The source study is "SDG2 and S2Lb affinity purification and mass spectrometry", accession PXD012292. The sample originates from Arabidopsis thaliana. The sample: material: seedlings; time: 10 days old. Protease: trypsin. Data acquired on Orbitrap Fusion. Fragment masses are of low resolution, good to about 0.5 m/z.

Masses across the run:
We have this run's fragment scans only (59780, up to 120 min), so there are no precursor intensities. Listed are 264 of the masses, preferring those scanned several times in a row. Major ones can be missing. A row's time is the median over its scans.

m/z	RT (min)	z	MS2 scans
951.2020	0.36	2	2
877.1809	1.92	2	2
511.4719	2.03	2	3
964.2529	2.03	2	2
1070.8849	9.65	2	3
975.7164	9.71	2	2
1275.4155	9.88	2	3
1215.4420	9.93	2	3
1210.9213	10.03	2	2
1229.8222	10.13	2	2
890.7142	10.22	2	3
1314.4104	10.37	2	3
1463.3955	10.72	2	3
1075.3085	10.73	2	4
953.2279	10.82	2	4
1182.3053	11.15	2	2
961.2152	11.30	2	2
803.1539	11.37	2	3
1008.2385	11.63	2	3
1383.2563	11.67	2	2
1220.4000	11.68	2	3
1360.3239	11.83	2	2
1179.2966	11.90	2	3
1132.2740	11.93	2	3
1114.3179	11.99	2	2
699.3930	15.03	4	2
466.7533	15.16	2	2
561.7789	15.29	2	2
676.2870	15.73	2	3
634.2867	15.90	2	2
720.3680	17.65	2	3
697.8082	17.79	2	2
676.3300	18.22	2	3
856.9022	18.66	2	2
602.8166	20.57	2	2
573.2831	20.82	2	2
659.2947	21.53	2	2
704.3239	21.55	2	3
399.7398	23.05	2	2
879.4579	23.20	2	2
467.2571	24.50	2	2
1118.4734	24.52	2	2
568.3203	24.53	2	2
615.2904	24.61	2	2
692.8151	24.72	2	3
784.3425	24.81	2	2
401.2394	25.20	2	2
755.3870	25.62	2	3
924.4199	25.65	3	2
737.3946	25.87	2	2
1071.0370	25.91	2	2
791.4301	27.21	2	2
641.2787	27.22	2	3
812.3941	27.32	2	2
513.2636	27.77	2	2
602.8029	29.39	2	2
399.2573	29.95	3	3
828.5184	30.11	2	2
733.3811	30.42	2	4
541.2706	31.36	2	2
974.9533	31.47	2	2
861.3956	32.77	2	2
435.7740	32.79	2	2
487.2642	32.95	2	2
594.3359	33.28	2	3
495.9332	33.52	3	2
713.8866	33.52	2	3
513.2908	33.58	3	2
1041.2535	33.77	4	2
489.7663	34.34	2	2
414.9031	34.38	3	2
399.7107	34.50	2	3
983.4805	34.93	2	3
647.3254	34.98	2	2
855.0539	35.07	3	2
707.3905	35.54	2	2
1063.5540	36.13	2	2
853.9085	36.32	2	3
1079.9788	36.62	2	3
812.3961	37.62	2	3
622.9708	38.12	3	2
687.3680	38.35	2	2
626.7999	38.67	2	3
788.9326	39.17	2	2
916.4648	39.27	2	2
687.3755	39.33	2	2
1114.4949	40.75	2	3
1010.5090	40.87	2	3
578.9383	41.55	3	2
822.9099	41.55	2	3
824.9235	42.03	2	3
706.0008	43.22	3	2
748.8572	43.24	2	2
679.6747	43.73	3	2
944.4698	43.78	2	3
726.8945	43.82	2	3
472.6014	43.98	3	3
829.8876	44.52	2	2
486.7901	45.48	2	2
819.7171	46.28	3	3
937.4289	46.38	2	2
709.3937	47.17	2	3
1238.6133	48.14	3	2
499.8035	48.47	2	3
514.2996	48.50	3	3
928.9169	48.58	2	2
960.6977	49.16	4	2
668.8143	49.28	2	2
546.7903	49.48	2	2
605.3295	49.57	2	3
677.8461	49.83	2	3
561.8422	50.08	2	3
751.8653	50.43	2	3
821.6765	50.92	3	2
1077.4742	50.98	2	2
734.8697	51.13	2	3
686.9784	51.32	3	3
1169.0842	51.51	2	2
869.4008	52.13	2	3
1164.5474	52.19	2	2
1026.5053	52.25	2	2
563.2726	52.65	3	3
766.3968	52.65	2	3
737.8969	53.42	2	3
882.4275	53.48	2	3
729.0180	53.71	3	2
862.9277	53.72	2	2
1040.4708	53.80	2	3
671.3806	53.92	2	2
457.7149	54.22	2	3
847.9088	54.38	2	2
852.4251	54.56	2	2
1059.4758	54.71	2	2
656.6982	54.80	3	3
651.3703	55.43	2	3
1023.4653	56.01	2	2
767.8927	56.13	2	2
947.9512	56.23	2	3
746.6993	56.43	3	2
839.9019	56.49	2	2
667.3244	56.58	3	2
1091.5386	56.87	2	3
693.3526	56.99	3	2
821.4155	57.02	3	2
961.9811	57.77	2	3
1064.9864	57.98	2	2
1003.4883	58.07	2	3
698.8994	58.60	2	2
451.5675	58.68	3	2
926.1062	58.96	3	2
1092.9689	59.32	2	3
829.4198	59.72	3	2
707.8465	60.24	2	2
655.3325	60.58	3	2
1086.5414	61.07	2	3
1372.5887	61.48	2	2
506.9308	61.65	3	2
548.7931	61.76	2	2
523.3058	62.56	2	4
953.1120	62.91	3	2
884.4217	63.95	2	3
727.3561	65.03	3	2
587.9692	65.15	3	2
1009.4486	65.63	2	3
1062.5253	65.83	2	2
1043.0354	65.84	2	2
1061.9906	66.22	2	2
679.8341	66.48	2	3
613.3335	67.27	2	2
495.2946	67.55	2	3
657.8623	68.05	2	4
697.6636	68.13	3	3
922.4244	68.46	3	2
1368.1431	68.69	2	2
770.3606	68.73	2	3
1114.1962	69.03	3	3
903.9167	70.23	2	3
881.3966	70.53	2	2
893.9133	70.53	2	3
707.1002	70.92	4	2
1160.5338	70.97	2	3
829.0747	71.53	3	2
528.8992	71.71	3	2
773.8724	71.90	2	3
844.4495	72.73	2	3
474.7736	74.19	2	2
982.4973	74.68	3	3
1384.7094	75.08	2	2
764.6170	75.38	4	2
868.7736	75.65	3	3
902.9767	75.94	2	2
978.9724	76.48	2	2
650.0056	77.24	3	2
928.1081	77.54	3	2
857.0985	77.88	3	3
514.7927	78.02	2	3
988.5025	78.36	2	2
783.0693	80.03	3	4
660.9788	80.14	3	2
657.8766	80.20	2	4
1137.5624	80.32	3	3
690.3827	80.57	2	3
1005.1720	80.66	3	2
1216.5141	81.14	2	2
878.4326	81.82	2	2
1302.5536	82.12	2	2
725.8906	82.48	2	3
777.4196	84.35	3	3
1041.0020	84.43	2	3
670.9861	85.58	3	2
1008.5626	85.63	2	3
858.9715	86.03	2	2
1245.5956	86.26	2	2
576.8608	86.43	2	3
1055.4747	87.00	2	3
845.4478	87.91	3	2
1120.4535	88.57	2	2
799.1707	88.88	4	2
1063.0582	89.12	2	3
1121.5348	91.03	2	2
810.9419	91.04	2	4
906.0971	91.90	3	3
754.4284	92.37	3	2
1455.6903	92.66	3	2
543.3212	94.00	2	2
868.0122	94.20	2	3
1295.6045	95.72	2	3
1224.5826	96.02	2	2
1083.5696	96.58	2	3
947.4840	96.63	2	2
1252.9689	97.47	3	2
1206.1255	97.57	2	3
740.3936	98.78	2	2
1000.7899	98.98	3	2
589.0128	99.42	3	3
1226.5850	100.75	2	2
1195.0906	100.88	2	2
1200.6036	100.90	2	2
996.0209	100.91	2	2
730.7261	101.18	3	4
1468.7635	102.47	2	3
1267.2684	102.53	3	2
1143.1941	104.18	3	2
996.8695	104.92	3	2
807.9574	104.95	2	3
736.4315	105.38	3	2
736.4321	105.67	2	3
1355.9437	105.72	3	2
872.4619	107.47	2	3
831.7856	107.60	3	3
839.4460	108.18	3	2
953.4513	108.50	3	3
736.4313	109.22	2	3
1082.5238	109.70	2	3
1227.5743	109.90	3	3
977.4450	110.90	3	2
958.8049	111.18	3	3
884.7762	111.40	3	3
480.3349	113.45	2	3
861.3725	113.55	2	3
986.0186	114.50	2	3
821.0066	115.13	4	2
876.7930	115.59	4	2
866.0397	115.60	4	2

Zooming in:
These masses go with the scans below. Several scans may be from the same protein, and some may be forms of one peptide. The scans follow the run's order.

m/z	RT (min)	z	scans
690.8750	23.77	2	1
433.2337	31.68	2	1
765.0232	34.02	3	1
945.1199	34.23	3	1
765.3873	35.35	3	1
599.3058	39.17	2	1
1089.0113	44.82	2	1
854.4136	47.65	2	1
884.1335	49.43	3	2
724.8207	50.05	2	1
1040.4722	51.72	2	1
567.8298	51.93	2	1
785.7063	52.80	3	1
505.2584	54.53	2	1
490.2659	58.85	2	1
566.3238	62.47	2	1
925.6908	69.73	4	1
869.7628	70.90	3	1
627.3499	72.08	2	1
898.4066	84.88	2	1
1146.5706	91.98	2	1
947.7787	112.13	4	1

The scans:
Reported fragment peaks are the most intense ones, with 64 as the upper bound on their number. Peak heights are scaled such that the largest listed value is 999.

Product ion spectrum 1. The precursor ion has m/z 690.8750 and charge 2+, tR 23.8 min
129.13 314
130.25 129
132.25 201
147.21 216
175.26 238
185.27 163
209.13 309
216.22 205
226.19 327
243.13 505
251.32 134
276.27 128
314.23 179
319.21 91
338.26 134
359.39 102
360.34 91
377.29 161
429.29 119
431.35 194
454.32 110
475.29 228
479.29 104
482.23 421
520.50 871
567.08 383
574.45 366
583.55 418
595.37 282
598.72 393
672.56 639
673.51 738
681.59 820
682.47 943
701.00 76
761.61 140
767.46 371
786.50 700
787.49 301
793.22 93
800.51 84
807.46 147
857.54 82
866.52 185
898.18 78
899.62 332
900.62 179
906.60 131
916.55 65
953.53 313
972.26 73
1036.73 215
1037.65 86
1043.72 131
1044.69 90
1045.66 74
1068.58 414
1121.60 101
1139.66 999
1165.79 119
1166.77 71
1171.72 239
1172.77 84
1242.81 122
Match: SQEHIVLVHYR
How sure: 0.99
Source protein: Calmodulin-binding transcription activator 5 (CAMTA5, O23463)
Assigned peaks: prec-H2O^2 at 681.59; y6 at 786.50; b4 at 482.23; y9^2 at 583.55; y4 at 574.45; y7 at 899.62; y6 13C at 787.49; b5 at 595.37; y1 at 175.26; y3 at 475.29; y8 at 1036.73; b2 at 216.22; y7 13C at 900.62; b7 at 807.46; y2 at 338.26; b8 at 906.60; b9 at 1043.72; y9 at 1165.79; a4 at 454.32; b9 13C at 1044.69; y8 13C at 1037.65; y9 13C at 1166.77

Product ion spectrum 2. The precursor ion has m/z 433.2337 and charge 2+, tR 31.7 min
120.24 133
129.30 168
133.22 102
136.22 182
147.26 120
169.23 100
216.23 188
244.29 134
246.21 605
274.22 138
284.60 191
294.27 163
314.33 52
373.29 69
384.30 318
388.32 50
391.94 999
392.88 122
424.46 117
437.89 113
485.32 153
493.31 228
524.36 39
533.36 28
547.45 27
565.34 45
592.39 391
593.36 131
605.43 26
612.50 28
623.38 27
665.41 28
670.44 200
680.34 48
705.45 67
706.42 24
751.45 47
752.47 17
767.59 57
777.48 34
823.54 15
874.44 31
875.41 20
Match: C[+57.0215]LVAQFK
How sure: 0.75
Source protein: Calmodulin-binding transcription activator 5 (CAMTA5, O23463), if the peptide is right
Assigned peaks: a2 at 246.21; y5 at 592.39; y4 at 493.31; y2 at 294.27; b2 at 274.22; F immonium at 120.24; y5 13C at 593.36; y1 at 147.26; prec-H2O^2 at 424.46; a1 at 133.22; b3 at 373.29; y6 at 705.45; y6 13C at 706.42

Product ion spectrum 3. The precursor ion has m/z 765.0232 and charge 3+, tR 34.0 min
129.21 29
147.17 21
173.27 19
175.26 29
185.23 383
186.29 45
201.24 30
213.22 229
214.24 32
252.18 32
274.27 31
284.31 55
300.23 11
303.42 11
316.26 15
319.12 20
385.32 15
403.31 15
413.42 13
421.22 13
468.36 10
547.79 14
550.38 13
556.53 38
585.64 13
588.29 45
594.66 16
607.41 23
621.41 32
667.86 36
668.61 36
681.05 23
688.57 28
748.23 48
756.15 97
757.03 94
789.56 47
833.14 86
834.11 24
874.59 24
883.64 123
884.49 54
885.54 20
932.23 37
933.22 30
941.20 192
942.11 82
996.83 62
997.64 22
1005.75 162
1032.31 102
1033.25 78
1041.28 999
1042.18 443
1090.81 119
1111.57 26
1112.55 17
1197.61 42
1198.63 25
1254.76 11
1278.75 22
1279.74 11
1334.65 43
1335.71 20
Match: IVAEDTSSGVHNTC[+57.0215]NTGFEVR
How sure: 0.99
Source protein: Calmodulin-binding transcription activator 5 (CAMTA5, O23463)
Assigned peaks: y19^2 at 1041.28; a2 at 185.23; b2 at 213.22; y17^2 at 941.20; y18^2 at 1005.75; y16^2 at 883.64; y20^2 at 1090.81; y19-H2O^2 or y19-NH3^2 at 1032.31; y15^2 at 833.14; b3 at 284.31; y14^2 at 789.56; y11 at 1334.65; y10 at 1197.61; y11^2 at 667.86; y2 at 274.27; y1 at 175.26; y10 13C at 1198.63; y16-H2O^2 at 874.59; y5 at 607.41; y11 13C at 1335.71

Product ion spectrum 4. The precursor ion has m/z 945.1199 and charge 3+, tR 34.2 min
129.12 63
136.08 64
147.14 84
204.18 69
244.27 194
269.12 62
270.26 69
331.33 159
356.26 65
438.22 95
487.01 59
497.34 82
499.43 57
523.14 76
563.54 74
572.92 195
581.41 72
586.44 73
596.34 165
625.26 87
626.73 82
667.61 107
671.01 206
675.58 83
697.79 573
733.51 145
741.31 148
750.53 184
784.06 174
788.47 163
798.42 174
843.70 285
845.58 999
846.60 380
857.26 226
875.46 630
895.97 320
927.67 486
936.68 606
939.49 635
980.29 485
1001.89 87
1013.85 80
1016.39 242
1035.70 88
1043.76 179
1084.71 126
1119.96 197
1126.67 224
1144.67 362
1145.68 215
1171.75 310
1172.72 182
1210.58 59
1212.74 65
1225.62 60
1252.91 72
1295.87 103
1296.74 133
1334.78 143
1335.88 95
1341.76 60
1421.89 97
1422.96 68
Match: ETHEVHAAPATPGNSYSSSITDHLSPK
How sure: 0.99
Source protein: Calmodulin-binding transcription activator 5 (CAMTA5, O23463)
Assigned peaks: y16^2 at 845.58; prec-H2O^3 at 939.49; b8 or b17^2 at 875.46; y19^2 at 980.29; b11 at 1144.67; y17^2 at 895.97; y11 at 1171.75; b11-H2O at 1126.67; b11 13C at 1145.68; y22^2 at 1119.96; b11^2 at 572.92; y2 at 244.27; b15^2 at 750.53; y11 13C at 1172.72; b5 at 596.34; y3 at 331.33; b6 at 733.51; y12 at 1334.78; y10 at 1084.71; b25^2 at 1295.87; y13 at 1421.89; y12 13C at 1335.88; b8^2 at 438.22; y1 at 147.14; b4 at 497.34; y5-H2O at 563.54; y11^2 at 586.44; y5 at 581.41; y13 13C at 1422.96; Y immonium at 136.08; y1-H2O at 129.12; b9^2 at 487.01; y9^2 at 499.43

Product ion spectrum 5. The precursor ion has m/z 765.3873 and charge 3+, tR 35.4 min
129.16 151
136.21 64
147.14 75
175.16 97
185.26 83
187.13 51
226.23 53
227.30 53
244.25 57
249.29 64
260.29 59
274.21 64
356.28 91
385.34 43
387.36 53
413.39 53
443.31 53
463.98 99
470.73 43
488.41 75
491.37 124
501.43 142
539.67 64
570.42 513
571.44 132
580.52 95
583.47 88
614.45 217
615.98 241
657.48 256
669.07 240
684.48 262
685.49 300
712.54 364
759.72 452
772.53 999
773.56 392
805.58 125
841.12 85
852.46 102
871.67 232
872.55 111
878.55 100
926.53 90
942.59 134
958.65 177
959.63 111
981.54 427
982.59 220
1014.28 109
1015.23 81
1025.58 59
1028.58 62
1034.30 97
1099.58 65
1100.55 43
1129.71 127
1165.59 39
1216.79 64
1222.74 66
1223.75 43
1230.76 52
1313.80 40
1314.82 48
Match: VKEDHDGAEPSGNSVSAINLVR
How sure: 0.99
Source protein: hypothetical protein (AT9943_LOCUS14718, A0A7G2EZS6)
Assigned peaks: y7 at 772.53; prec-H2O^3 at 759.72; b9 at 981.54; y7 13C at 773.56; b14^2 at 712.54; y6 at 685.49; y13^2 at 657.48; b13^2 at 669.07; y8 at 871.67; b9 13C at 982.59; y5 at 614.45; y9 at 958.65; y4 at 501.43; y11 at 1129.71; b16^2 at 805.58; b9^2 at 491.37; y9 13C at 959.63; y8 13C at 872.55; b8 at 852.46; y20^2 at 1034.30; y1 at 175.16; b11^2 at 583.47; b17^2 at 841.12; b12 at 1222.74; y12 at 1216.79; y2 at 274.21; y3 at 387.36; b12 13C at 1223.75; y13 at 1313.80; b11 at 1165.59

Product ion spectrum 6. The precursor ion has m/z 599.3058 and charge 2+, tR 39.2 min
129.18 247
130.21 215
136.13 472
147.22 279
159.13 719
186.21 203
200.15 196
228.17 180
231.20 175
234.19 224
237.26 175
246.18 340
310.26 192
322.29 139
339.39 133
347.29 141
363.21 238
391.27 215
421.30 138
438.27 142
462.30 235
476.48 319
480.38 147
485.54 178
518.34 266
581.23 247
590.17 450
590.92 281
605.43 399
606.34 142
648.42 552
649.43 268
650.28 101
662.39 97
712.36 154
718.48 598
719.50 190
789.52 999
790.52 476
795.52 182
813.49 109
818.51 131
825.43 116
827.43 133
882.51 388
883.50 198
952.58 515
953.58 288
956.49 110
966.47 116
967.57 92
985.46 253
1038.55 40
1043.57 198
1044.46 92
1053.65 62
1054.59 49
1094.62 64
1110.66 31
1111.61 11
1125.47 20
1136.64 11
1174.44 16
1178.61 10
Match: SGTYAIEELSK
How sure: 0.99
Source protein: hypothetical protein (AT9943_LOCUS14718, A0A7G2EZS6)
Assigned peaks: y7 at 789.52; y6 at 718.48; y8 at 952.58; y7 13C at 790.52; Y immonium at 136.13; prec-H2O^2 at 590.17; y5 at 605.43; b3 at 246.18; y4 at 476.48; y8 13C at 953.58; y1 at 147.22; y1-H2O at 129.18; b5-H2O at 462.30; y2 at 234.19; b4-H2O at 391.27; y6 13C at 719.50; b3-H2O at 228.17; b5 at 480.38; y5 13C at 606.34; y3 at 347.29; y9 at 1053.65; y9 13C at 1054.59; y10 at 1110.66; y10 13C at 1111.61

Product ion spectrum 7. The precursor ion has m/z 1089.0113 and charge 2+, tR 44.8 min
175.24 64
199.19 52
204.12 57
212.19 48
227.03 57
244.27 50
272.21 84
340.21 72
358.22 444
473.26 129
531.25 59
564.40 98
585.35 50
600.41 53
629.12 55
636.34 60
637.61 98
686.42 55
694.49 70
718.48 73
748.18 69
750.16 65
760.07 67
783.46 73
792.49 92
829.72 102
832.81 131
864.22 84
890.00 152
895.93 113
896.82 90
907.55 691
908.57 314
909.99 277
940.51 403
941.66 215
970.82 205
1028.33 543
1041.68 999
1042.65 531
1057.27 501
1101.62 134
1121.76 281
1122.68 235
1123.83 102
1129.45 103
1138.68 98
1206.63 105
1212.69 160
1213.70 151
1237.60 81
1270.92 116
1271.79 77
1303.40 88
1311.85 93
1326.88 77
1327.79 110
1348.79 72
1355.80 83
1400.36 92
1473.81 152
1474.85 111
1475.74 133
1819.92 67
Match: SSPELTNM[+15.9949]LSAAHSVYDPNK
How sure: 0.90
Source protein: hypothetical protein (AT9943_LOCUS14718, A0A7G2EZS6)
Assigned peaks: y3 at 358.22; y10 at 1101.62; y15^2 at 832.81; y4 at 473.26; b11-H2O at 1129.45; b3 at 272.21; b13 at 1355.80; y6-NH3 at 718.48; y3-H2O at 340.21; b17 at 1819.92; b2 at 175.24; y5 at 636.34

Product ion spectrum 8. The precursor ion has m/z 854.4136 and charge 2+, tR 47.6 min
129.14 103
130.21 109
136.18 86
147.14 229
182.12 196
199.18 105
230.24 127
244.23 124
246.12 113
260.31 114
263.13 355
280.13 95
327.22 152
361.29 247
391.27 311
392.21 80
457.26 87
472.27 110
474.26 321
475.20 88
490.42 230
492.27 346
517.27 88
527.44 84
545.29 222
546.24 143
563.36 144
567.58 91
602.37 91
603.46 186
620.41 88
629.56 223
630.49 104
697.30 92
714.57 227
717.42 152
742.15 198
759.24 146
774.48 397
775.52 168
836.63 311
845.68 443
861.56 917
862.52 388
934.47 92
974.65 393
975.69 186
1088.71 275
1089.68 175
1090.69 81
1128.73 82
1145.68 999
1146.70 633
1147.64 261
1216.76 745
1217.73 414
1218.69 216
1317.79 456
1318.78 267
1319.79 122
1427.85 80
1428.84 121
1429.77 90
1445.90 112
Match: DM[+15.9949]QTAGNISGNLETIK
How sure: 0.99
Source protein: Calmodulin-binding transcription activator 5 (CAMTA5, O23463)
Assigned peaks: y11 at 1145.68; y8 at 861.56; y12 at 1216.76; y11 13C at 1146.70; y13 at 1317.79; prec-H2O^2 at 845.68; y12 13C at 1217.73; y7 at 774.48; y9 at 974.65; y8 13C at 862.52; b2 at 263.13; b4 at 492.27; b4-H2O at 474.26; b3 at 391.27; y10 at 1088.71; y13 13C at 1318.78; y3 at 361.29; y4 at 490.42; y1 at 147.14; y14-H2O^2 at 714.57; b5-H2O at 545.29; y5 at 603.46; y9 13C at 975.69; y10 13C at 1089.68; y7 13C at 775.52; y6 or b7-NH3 at 717.42; b5 at 563.36; y14-NH3 at 1428.84; y2 at 260.31; y14 at 1445.90; y4-H2O at 472.27; y1-NH3 at 130.21; y1-H2O at 129.14; b9 at 934.47; b6-H2O at 602.37; y14-NH3 13C at 1429.77; b6 at 620.41; y14-H2O at 1427.85; b3 13C at 392.21

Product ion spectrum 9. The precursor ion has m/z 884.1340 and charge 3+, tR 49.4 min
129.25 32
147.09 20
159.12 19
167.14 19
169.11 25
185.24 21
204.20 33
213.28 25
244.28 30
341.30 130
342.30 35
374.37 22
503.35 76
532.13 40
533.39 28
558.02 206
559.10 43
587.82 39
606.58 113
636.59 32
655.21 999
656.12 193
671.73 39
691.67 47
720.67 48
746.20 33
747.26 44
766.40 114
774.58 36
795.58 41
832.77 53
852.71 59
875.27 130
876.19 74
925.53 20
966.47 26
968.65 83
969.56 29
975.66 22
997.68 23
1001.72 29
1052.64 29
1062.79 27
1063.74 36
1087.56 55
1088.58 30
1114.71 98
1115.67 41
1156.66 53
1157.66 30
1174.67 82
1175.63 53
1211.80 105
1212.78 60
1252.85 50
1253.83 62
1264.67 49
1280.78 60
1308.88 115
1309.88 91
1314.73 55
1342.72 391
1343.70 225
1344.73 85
Match: LRGEVTNDSDSPAPPPPQPAAVLPPK
How sure: 0.90
Source protein: BTB/POZ domain-containing protein SR1IP1 (SR1IP1, Q66GP0)
Assigned peaks: y13^2 at 655.21; b13 at 1342.72; b13 13C at 1343.70; y11^2 at 558.02; y3 at 341.30; y18-NH3^2 at 875.27; y13 at 1308.88; y12^2 at 606.58; y12 at 1211.80; y11 at 1114.71; y13 13C at 1309.88; b11 at 1174.67; y12 13C at 1212.78; b10 at 1087.56; b11-H2O at 1156.66; b11 13C at 1175.63; b25^2 at 1252.85; y11 13C at 1115.67; b11^2 at 587.82; y8-H2O at 774.58; y1-H2O at 129.25; y2 at 244.28; b10 13C at 1088.58; y1 at 147.09

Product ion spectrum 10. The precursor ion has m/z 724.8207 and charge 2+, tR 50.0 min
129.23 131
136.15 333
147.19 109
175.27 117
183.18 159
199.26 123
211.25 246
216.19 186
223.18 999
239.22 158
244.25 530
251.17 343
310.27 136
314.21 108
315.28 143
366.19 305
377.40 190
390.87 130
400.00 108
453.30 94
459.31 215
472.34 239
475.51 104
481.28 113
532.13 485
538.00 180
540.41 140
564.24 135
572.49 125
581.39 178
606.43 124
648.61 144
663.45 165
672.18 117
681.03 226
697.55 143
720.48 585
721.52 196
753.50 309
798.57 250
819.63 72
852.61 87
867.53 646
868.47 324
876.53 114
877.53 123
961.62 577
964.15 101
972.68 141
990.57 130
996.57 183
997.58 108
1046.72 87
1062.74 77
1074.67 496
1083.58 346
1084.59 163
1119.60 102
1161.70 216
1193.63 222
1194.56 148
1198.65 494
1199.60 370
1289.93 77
Match: SYDSEFGGFGSAPK
How sure: 0.99
Source protein: hypothetical protein (AT9943_LOCUS14718, A0A7G2EZS6)
Assigned peaks: a2 at 223.18; y9 at 867.53; y8 at 720.48; y2 at 244.25; y12 at 1198.65; y12 13C at 1199.60; y11 at 1083.58; b2 at 251.17; Y immonium at 136.15; y9 13C at 868.47; b3 at 366.19; y5 at 459.31; y8 13C at 721.52; y10 at 996.57; y7 at 663.45; y11 13C at 1084.59; y3 at 315.28; b5-H2O at 564.24; y1-H2O at 129.23; b9 at 990.57; y6 at 606.43; y1 at 147.19; y10 13C at 997.58; b4 at 453.30

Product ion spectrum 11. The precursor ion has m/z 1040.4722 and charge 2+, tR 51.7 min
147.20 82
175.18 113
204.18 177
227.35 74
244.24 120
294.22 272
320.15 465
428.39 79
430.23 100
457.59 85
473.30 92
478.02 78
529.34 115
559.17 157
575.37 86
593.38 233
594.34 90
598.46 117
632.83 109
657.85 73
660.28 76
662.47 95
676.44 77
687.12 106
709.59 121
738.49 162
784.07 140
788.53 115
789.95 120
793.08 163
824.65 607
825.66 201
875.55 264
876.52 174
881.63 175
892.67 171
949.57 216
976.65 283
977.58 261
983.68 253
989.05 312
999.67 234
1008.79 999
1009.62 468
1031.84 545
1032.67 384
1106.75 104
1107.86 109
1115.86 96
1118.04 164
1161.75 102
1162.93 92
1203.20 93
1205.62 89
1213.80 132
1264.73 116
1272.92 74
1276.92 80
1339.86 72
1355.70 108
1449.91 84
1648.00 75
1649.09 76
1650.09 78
Match: DGM[+15.9949]LPNGDFELGPKPSDM[+15.9949]K
How sure: 0.99
Source protein: Protein DUF642 L-GALACTONO-1,4-LACTONE-RESPONSIVE GENE 2 (DGR2, Q94F20) (or a close relative)
Assigned peaks: y15^2 at 824.65; prec-H2O^2 at 1031.84; b3 at 320.15; y2 at 294.22; y8 at 875.55; y5 at 593.38; y8 13C at 876.52; b15^2 at 793.08; y11 at 1264.73; y11^2 at 632.83; y5 13C at 594.34; b11 at 1205.62; y5-H2O at 575.37; y1 at 147.20; y15 13C at 1649.09; y15 at 1648.00

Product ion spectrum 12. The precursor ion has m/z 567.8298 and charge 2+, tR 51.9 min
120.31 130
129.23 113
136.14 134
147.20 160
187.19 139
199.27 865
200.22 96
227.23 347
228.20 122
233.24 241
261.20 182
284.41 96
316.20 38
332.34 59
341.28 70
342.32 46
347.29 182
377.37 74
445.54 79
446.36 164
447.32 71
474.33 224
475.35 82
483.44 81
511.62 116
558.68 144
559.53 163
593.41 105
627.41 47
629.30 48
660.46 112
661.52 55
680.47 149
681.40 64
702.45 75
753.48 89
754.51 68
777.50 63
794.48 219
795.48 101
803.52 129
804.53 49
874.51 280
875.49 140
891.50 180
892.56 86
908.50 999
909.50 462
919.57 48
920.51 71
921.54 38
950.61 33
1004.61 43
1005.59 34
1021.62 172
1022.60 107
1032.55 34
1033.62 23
Match: LLNNSFVSIK
How sure: 0.99
Source protein: hypothetical protein (AT9943_LOCUS14718, A0A7G2EZS6)
Assigned peaks: y8 at 908.50; a2 at 199.27; y8 13C at 909.50; b2 at 227.23; y7 at 794.48; y3 at 347.29; y8-NH3 at 891.50; y9 at 1021.62; y4 at 446.36; y1 at 147.20; y6 at 680.47; prec-H2O^2 at 558.68; y9^2 at 511.62; y1-H2O at 129.23; y9 13C at 1022.60; y5 at 593.41; y7 13C at 795.48; y8-NH3 13C at 892.56; b3 at 341.28; y6 13C at 681.40; y7-NH3 at 777.50; y9-NH3 at 1004.61; y9-NH3 13C at 1005.59

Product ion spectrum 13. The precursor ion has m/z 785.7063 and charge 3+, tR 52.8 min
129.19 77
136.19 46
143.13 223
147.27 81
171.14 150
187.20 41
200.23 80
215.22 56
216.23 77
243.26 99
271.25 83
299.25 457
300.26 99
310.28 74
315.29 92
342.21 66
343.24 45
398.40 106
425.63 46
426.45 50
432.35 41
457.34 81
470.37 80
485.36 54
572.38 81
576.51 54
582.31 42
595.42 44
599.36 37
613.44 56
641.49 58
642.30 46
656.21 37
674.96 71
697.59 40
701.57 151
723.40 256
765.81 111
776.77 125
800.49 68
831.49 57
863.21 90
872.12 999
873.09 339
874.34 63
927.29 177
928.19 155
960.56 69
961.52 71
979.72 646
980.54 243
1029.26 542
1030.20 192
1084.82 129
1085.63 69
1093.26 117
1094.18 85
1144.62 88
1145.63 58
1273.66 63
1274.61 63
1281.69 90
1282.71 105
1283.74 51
Match: GLQVSQPDEKEGSEAVEDFYK
How sure: 0.99
Source protein: Calmodulin-binding transcription activator 5 (CAMTA5, O23463)
Assigned peaks: y15^2 at 872.12; y17^2 at 979.72; y18^2 at 1029.26; b3 at 299.25; a2 at 143.13; y16-H2O^2 at 927.29; y12^2 or y5 at 701.57; b2 at 171.14; y19^2 at 1093.26; y13^2 at 765.81; b4 at 398.40; b5^2 at 243.26; y15-H2O^2 at 863.21; y10 at 1144.62; a3 at 271.25; y1 at 147.27; y4 at 572.38; y3 at 457.34; y1-H2O at 129.19; y2 at 310.28; y6 at 800.49; y11 at 1273.66; y11 13C at 1274.61; y10 13C at 1145.63; b6 at 613.44; b5 at 485.36; Y immonium at 136.19; b6-H2O at 595.42

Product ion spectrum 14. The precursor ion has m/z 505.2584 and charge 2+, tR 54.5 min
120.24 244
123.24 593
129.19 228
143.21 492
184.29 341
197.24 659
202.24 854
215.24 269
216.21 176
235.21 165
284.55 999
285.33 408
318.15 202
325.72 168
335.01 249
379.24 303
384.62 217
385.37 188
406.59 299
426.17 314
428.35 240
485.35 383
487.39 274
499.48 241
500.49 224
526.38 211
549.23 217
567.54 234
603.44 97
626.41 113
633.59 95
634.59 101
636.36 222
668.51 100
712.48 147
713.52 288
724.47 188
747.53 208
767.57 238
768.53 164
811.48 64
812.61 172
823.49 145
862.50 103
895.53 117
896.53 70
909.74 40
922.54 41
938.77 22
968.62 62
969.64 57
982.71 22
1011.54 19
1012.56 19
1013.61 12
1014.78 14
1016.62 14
Match: unassigned

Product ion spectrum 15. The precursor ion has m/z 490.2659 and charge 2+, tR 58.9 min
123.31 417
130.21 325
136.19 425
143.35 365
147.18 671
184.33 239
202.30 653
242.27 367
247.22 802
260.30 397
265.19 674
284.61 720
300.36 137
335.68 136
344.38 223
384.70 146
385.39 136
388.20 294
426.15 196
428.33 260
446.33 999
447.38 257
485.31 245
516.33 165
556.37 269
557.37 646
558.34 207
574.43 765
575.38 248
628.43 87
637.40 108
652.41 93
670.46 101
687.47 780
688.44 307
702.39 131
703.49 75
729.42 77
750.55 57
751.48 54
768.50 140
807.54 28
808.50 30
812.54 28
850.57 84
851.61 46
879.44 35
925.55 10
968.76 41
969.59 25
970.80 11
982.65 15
Match: EYLQWLK
How sure: 0.98
Source protein: At5g02050 (At5g02050, Q9LZM6)
Assigned peaks: y3 at 446.33; y5 at 687.47; y4 at 574.43; a2 at 265.19; y1 at 147.18; Y immonium at 136.19; y2 at 260.30; y2-H2O at 242.27; y5 13C at 688.44; b3-H2O at 388.20; y4-H2O at 556.37; y3-H2O at 428.33; y3 13C at 447.38; y4 13C at 575.38; y5^2 at 344.38; b4-H2O at 516.33; b5-H2O at 702.39; y5-NH3 at 670.46; y6 at 850.57; y6 13C at 851.61

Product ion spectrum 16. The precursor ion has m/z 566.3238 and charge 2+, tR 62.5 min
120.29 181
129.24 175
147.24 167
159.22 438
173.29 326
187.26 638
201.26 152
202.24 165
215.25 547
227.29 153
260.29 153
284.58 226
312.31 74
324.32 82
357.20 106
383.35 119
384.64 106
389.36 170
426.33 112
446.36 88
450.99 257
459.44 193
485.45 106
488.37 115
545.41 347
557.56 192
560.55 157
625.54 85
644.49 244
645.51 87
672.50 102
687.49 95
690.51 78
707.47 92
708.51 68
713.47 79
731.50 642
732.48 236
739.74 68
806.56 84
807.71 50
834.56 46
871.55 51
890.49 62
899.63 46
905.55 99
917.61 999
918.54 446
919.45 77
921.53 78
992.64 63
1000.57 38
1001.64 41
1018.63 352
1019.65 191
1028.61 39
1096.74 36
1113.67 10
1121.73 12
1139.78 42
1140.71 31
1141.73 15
Match: ITWSVGVLEK
How sure: 0.98
Source protein: Calmodulin-binding transcription activator 5 (CAMTA5, O23463)
Assigned peaks: y8 at 917.61; y7 at 731.50; a2 at 187.26; b2 at 215.25; y8 13C at 918.54; W immonium at 159.22; y9 at 1018.63; y5 at 545.41; y6 at 644.49; y7 13C at 732.48; y8^2 at 459.44; prec-H2O^2 at 557.56; y9 13C at 1019.65; y1-H2O at 129.24; y3 at 389.36; y1 at 147.24; b3-H2O at 383.35; b4 or y4 at 488.37; y6 13C at 645.51; y7-H2O at 713.47; y8-H2O at 899.63; y9-NH3 at 1001.64; y9-H2O at 1000.57

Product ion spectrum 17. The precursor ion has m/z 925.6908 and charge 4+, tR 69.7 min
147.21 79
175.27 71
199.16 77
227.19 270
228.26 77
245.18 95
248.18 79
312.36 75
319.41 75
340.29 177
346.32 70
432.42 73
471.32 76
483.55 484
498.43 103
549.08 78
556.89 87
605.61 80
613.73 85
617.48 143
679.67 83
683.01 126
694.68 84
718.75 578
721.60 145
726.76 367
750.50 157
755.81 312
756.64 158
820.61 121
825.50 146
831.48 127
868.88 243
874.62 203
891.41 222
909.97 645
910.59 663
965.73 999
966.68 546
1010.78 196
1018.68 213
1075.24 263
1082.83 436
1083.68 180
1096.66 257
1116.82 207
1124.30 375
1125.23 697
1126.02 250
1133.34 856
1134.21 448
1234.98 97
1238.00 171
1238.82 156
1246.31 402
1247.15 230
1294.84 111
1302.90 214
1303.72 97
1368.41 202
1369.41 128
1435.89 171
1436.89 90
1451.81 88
Match: RPEDIGAGDQGHM[+15.9949]FGYATDETPELMPLSHVLATK
How sure: 0.85
Runners-up: RPEDIGAGDQGHMFGYATDETPELM[+15.9949]PLSHVLATK, probability 0.10
The site of the modification is ambiguous.
Source protein: S-adenosylmethionine synthase 2 (SAM2, P17562)
Assigned peaks, taking the likeliest candidate: y9 at 965.73; b21^2 at 1133.34; b17^2 at 909.97; y13^2 at 718.75; y9 13C at 966.68; y9^2 at 483.55; b20^2 at 1082.83; b23^2 at 1246.31; b21-H2O^2 at 1124.30; y7 or b21^3 at 755.81; y10 or b11 at 1096.66; y16^2 at 891.41; b24^2 or y23^2 at 1302.90; b16^2 at 874.62; b25^2 at 1368.41; y13 at 1435.89; b7-H2O at 721.60; b12^2 at 617.48; b23^3 at 831.48; b4 at 498.43; y13 13C at 1436.89; y11^2 at 605.61; y1 at 147.21; y2 at 248.18; y3 at 319.41; y4 at 432.42

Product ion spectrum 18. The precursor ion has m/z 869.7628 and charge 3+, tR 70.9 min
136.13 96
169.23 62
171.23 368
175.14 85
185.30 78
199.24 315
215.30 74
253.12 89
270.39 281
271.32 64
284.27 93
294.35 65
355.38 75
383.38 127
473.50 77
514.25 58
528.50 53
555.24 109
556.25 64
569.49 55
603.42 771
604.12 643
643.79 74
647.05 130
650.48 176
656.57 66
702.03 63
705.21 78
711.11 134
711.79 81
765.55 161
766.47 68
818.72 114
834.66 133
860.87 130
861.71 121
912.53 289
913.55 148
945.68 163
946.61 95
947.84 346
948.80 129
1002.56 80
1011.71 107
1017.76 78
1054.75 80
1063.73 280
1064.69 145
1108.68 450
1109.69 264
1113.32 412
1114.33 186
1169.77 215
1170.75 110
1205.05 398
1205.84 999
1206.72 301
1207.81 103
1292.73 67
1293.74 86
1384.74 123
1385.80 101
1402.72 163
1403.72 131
Match: VVALVC[+57.0215]QHFTC[+57.0215]SPPVFDSSSLTR
How sure: 0.99
Source protein: hypothetical protein (AT9943_LOCUS14718, A0A7G2EZS6)
Assigned peaks: y11^2 at 603.42; y10 at 1108.68; y19^2 at 1113.32; y21^2 at 1205.05; a2 at 171.23; b2 at 199.24; y8 at 912.53; b3 at 270.39; y18^2 at 1063.73; y10 13C at 1109.69; y20^2 at 1169.77; y6 at 650.48; b12 at 1402.72; y7 at 765.55; y8 13C at 913.55; b12 13C at 1403.72; y12^2 at 647.05; b4 at 383.38; b12-H2O at 1384.74; y9 at 1011.71; b12-H2O 13C at 1385.80; y1 at 175.14; b9 or y18-H2O^2 at 1054.75; a4 at 355.38; y7 13C at 766.47; y12 at 1292.73; b12^2 at 702.03

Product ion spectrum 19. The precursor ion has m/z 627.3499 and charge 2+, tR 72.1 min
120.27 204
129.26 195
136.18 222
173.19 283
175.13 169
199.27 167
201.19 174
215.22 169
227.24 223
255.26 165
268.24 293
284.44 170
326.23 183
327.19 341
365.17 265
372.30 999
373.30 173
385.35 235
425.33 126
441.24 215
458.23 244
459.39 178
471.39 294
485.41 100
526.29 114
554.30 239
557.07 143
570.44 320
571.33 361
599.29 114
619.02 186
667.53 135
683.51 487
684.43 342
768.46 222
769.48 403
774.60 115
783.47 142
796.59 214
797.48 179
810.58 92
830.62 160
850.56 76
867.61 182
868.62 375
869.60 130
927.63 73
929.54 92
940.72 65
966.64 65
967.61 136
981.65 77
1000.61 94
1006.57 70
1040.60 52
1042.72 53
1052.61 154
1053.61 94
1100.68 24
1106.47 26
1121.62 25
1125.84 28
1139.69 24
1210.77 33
Match: [+26.0157]-QGDMLLVVPAGK
How sure: 0.90
Source protein: Protein DUF642 L-GALACTONO-1,4-LACTONE-RESPONSIVE GENE 2 (DGR2, Q94F20) (or a close relative)
Assigned peaks: y4 at 372.30; y7 at 683.51; b5 at 571.33; b3 at 327.19; y6 at 570.44; y5 at 471.39; b4 at 458.23; b5-NH3 at 554.30; b4-NH3 at 441.24; y8 at 796.59; y4 13C at 373.30; b7 at 783.47; y9 at 927.63; y10 at 1042.72

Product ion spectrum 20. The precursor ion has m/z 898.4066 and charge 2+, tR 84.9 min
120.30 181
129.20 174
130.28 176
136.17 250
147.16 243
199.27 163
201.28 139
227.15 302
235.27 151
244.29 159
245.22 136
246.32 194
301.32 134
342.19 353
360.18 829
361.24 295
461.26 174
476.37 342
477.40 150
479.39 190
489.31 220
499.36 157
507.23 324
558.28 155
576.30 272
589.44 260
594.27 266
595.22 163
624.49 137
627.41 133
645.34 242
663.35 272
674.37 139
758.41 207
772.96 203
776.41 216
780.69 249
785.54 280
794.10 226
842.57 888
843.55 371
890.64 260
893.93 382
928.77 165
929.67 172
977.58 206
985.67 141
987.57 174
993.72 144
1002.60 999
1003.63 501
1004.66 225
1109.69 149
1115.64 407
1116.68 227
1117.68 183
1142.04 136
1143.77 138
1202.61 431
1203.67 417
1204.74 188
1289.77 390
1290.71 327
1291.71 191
Match: [+42.0106]-SDDFSSLC[+57.0215]GPVIDDVK
How sure: 0.50
Source protein: Protein DUF642 L-GALACTONO-1,4-LACTONE-RESPONSIVE GENE 2 (DGR2, Q94F20) (or a close relative), if the peptide is right
Assigned peaks: y9 at 1002.60; y8 at 842.57; b3 at 360.18; y9 13C at 1003.63; y11 at 1202.61; y10 at 1115.64; y12 at 1289.77; y8 13C at 843.55; b3-H2O at 342.19; y4 at 476.37; y12 13C at 1290.71; b4 at 507.23; b2-H2O at 227.15; y3 at 361.24; y7 at 785.54; b6-H2O at 663.35; b5-H2O at 576.30; b5 at 594.27; y5 at 589.44; y1 at 147.16; y12^2 at 645.34; y10 13C at 1116.68; b4-H2O at 489.31; b7-H2O at 776.41; y2 at 246.32; F immonium at 120.30; y1-H2O at 129.20; y10^2 at 558.28; y4 13C at 477.40

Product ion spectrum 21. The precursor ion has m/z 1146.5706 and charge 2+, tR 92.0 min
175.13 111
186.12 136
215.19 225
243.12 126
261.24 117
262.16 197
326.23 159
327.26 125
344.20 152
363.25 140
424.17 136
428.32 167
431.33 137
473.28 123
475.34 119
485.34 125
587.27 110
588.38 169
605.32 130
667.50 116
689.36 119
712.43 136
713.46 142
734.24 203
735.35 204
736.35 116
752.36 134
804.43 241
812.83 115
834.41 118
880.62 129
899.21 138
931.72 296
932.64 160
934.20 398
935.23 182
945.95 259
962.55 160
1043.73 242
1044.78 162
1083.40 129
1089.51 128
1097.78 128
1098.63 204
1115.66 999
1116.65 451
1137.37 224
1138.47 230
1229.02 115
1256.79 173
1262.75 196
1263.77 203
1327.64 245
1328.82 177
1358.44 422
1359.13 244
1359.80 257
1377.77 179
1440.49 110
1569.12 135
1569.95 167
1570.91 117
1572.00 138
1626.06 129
Match: M[+15.9949]LYDQGQLANVYLDGFSITK
How sure: 0.80
Runners-up: FNTLETTLTHSSGPASYGRPR, probability 0.10
The evidence is split between these peptides.
Source protein: hypothetical protein (AT9943_LOCUS14718, A0A7G2EZS6), if the peptide is right
Assigned peaks, taking the likeliest candidate: y12 at 1327.64; y9 at 1043.73; y12 13C at 1328.82; y11 at 1256.79; y9 13C at 1044.78; y4-NH3 at 431.33; b3 at 424.17; y14 at 1569.12; y15 at 1626.06; y8 at 880.62; b2-H2O at 243.12; b7-H2O at 834.41; b2 at 261.24; b5 at 667.50

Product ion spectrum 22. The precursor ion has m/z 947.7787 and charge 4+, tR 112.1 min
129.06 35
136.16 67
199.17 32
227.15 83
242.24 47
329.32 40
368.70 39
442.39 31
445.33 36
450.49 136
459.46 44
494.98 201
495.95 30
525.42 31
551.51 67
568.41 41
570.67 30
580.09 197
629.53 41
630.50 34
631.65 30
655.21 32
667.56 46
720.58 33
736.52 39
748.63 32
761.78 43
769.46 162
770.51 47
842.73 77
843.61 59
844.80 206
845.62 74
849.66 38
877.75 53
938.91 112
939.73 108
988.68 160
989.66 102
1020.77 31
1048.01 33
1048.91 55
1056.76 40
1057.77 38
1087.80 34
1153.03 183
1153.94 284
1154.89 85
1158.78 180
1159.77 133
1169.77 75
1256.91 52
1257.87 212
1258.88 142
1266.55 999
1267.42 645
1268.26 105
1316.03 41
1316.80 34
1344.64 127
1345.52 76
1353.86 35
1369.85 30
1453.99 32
Match: RALVQVSYAIGVPEPLSVFVDTYGTGLIPDKEILK
How sure: 0.90
Source protein: S-adenosylmethionine synthase 2 (SAM2, P17562)
Assigned peaks: y23^2 at 1266.55; b12 at 1257.87; y23^3 at 844.80; b9^2 at 494.98; b11^2 at 580.09; y21^2 at 1153.03; b11 at 1158.78; y21^3 at 769.46; b9 at 988.68; b12 13C at 1258.88; b8-H2O^2 at 450.49; b11 13C at 1159.77; y25^2 at 1344.64; b9 13C at 989.66; y7 at 842.73; Y immonium at 136.16; y24^3 at 877.75; y2-H2O at 242.24; b6 at 667.56; b8^2 at 459.46; b5 at 568.41; y24^2 at 1316.03; b12^2 at 629.53; b7-H2O at 736.52

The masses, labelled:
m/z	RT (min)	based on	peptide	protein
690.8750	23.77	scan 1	SQEHIVLVHYR	CAMTA5
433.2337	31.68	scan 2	C[+57.0215]LVAQFK (uncertain)	CAMTA5, if the peptide is right
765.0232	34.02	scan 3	IVAEDTSSGVHNTC[+57.0215]NTGFEVR	CAMTA5
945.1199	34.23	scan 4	ETHEVHAAPATPGNSYSSSITDHLSPK	CAMTA5
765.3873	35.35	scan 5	VKEDHDGAEPSGNSVSAINLVR	hypothetical protein (A0A7G2EZS6)
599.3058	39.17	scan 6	SGTYAIEELSK	hypothetical protein (A0A7G2EZS6)
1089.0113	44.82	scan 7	SSPELTNM[+15.9949]LSAAHSVYDPNK	hypothetical protein (A0A7G2EZS6)
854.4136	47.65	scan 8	DM[+15.9949]QTAGNISGNLETIK	CAMTA5
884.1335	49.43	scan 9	LRGEVTNDSDSPAPPPPQPAAVLPPK	SR1IP1
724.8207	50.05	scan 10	SYDSEFGGFGSAPK	hypothetical protein (A0A7G2EZS6)
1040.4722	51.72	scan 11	DGM[+15.9949]LPNGDFELGPKPSDM[+15.9949]K	DGR2 (or a close relative)
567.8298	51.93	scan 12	LLNNSFVSIK	hypothetical protein (A0A7G2EZS6)
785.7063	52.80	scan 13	GLQVSQPDEKEGSEAVEDFYK	CAMTA5
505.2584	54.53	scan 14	unknown	-
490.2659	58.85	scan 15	EYLQWLK	At5g02050 (Q9LZM6)
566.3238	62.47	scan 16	ITWSVGVLEK	CAMTA5
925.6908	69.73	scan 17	RPEDIGAGDQGHM[+15.9949]FGYATDETPELMPLSHVLATK (site uncertain)	SAM2
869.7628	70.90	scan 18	VVALVC[+57.0215]QHFTC[+57.0215]SPPVFDSSSLTR	hypothetical protein (A0A7G2EZS6)
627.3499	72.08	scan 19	[+26.0157]-QGDMLLVVPAGK	DGR2 (or a close relative)
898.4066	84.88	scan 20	[+42.0106]-SDDFSSLC[+57.0215]GPVIDDVK (only a guess)	DGR2 (or a close relative), if the peptide is right
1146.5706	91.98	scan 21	M[+15.9949]LYDQGQLANVYLDGFSITK (uncertain)	hypothetical protein (A0A7G2EZS6), if the peptide is right
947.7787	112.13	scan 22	RALVQVSYAIGVPEPLSVFVDTYGTGLIPDKEILK	SAM2

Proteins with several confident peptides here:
- Scans 1, 3, 4, 8, 13 and 16: 6 peptides of Calmodulin-binding transcription activator 5 (CAMTA5, O23463). These scans cover residues 133-191, 681-696, 822-831 and 845-865 of its 923 residues. Scan 2 may belong here too.
- Scans 5, 6, 7, 10, 12 and 18: 6 peptides of hypothetical protein (AT9943_LOCUS14718, A0A7G2EZS6). These scans cover residues 227-236, 313-323, 353-366, 736-757, 817-836 and 872-894 of its 898 residues. Scan 21 may belong here too.
- Scans 11 and 19: 2 peptides of Protein DUF642 L-GALACTONO-1,4-LACTONE-RESPONSIVE GENE 2 (DGR2, Q94F20). These scans cover residues 28-46 and 74-85 of its 369 residues. Each could also come from a close relative. Scan 20 may belong here too.
- Scans 17 and 22: 2 peptides of S-adenosylmethionine synthase 2 (SAM2, P17562). These scans cover residues 114-147 and 301-335 of its 393 residues.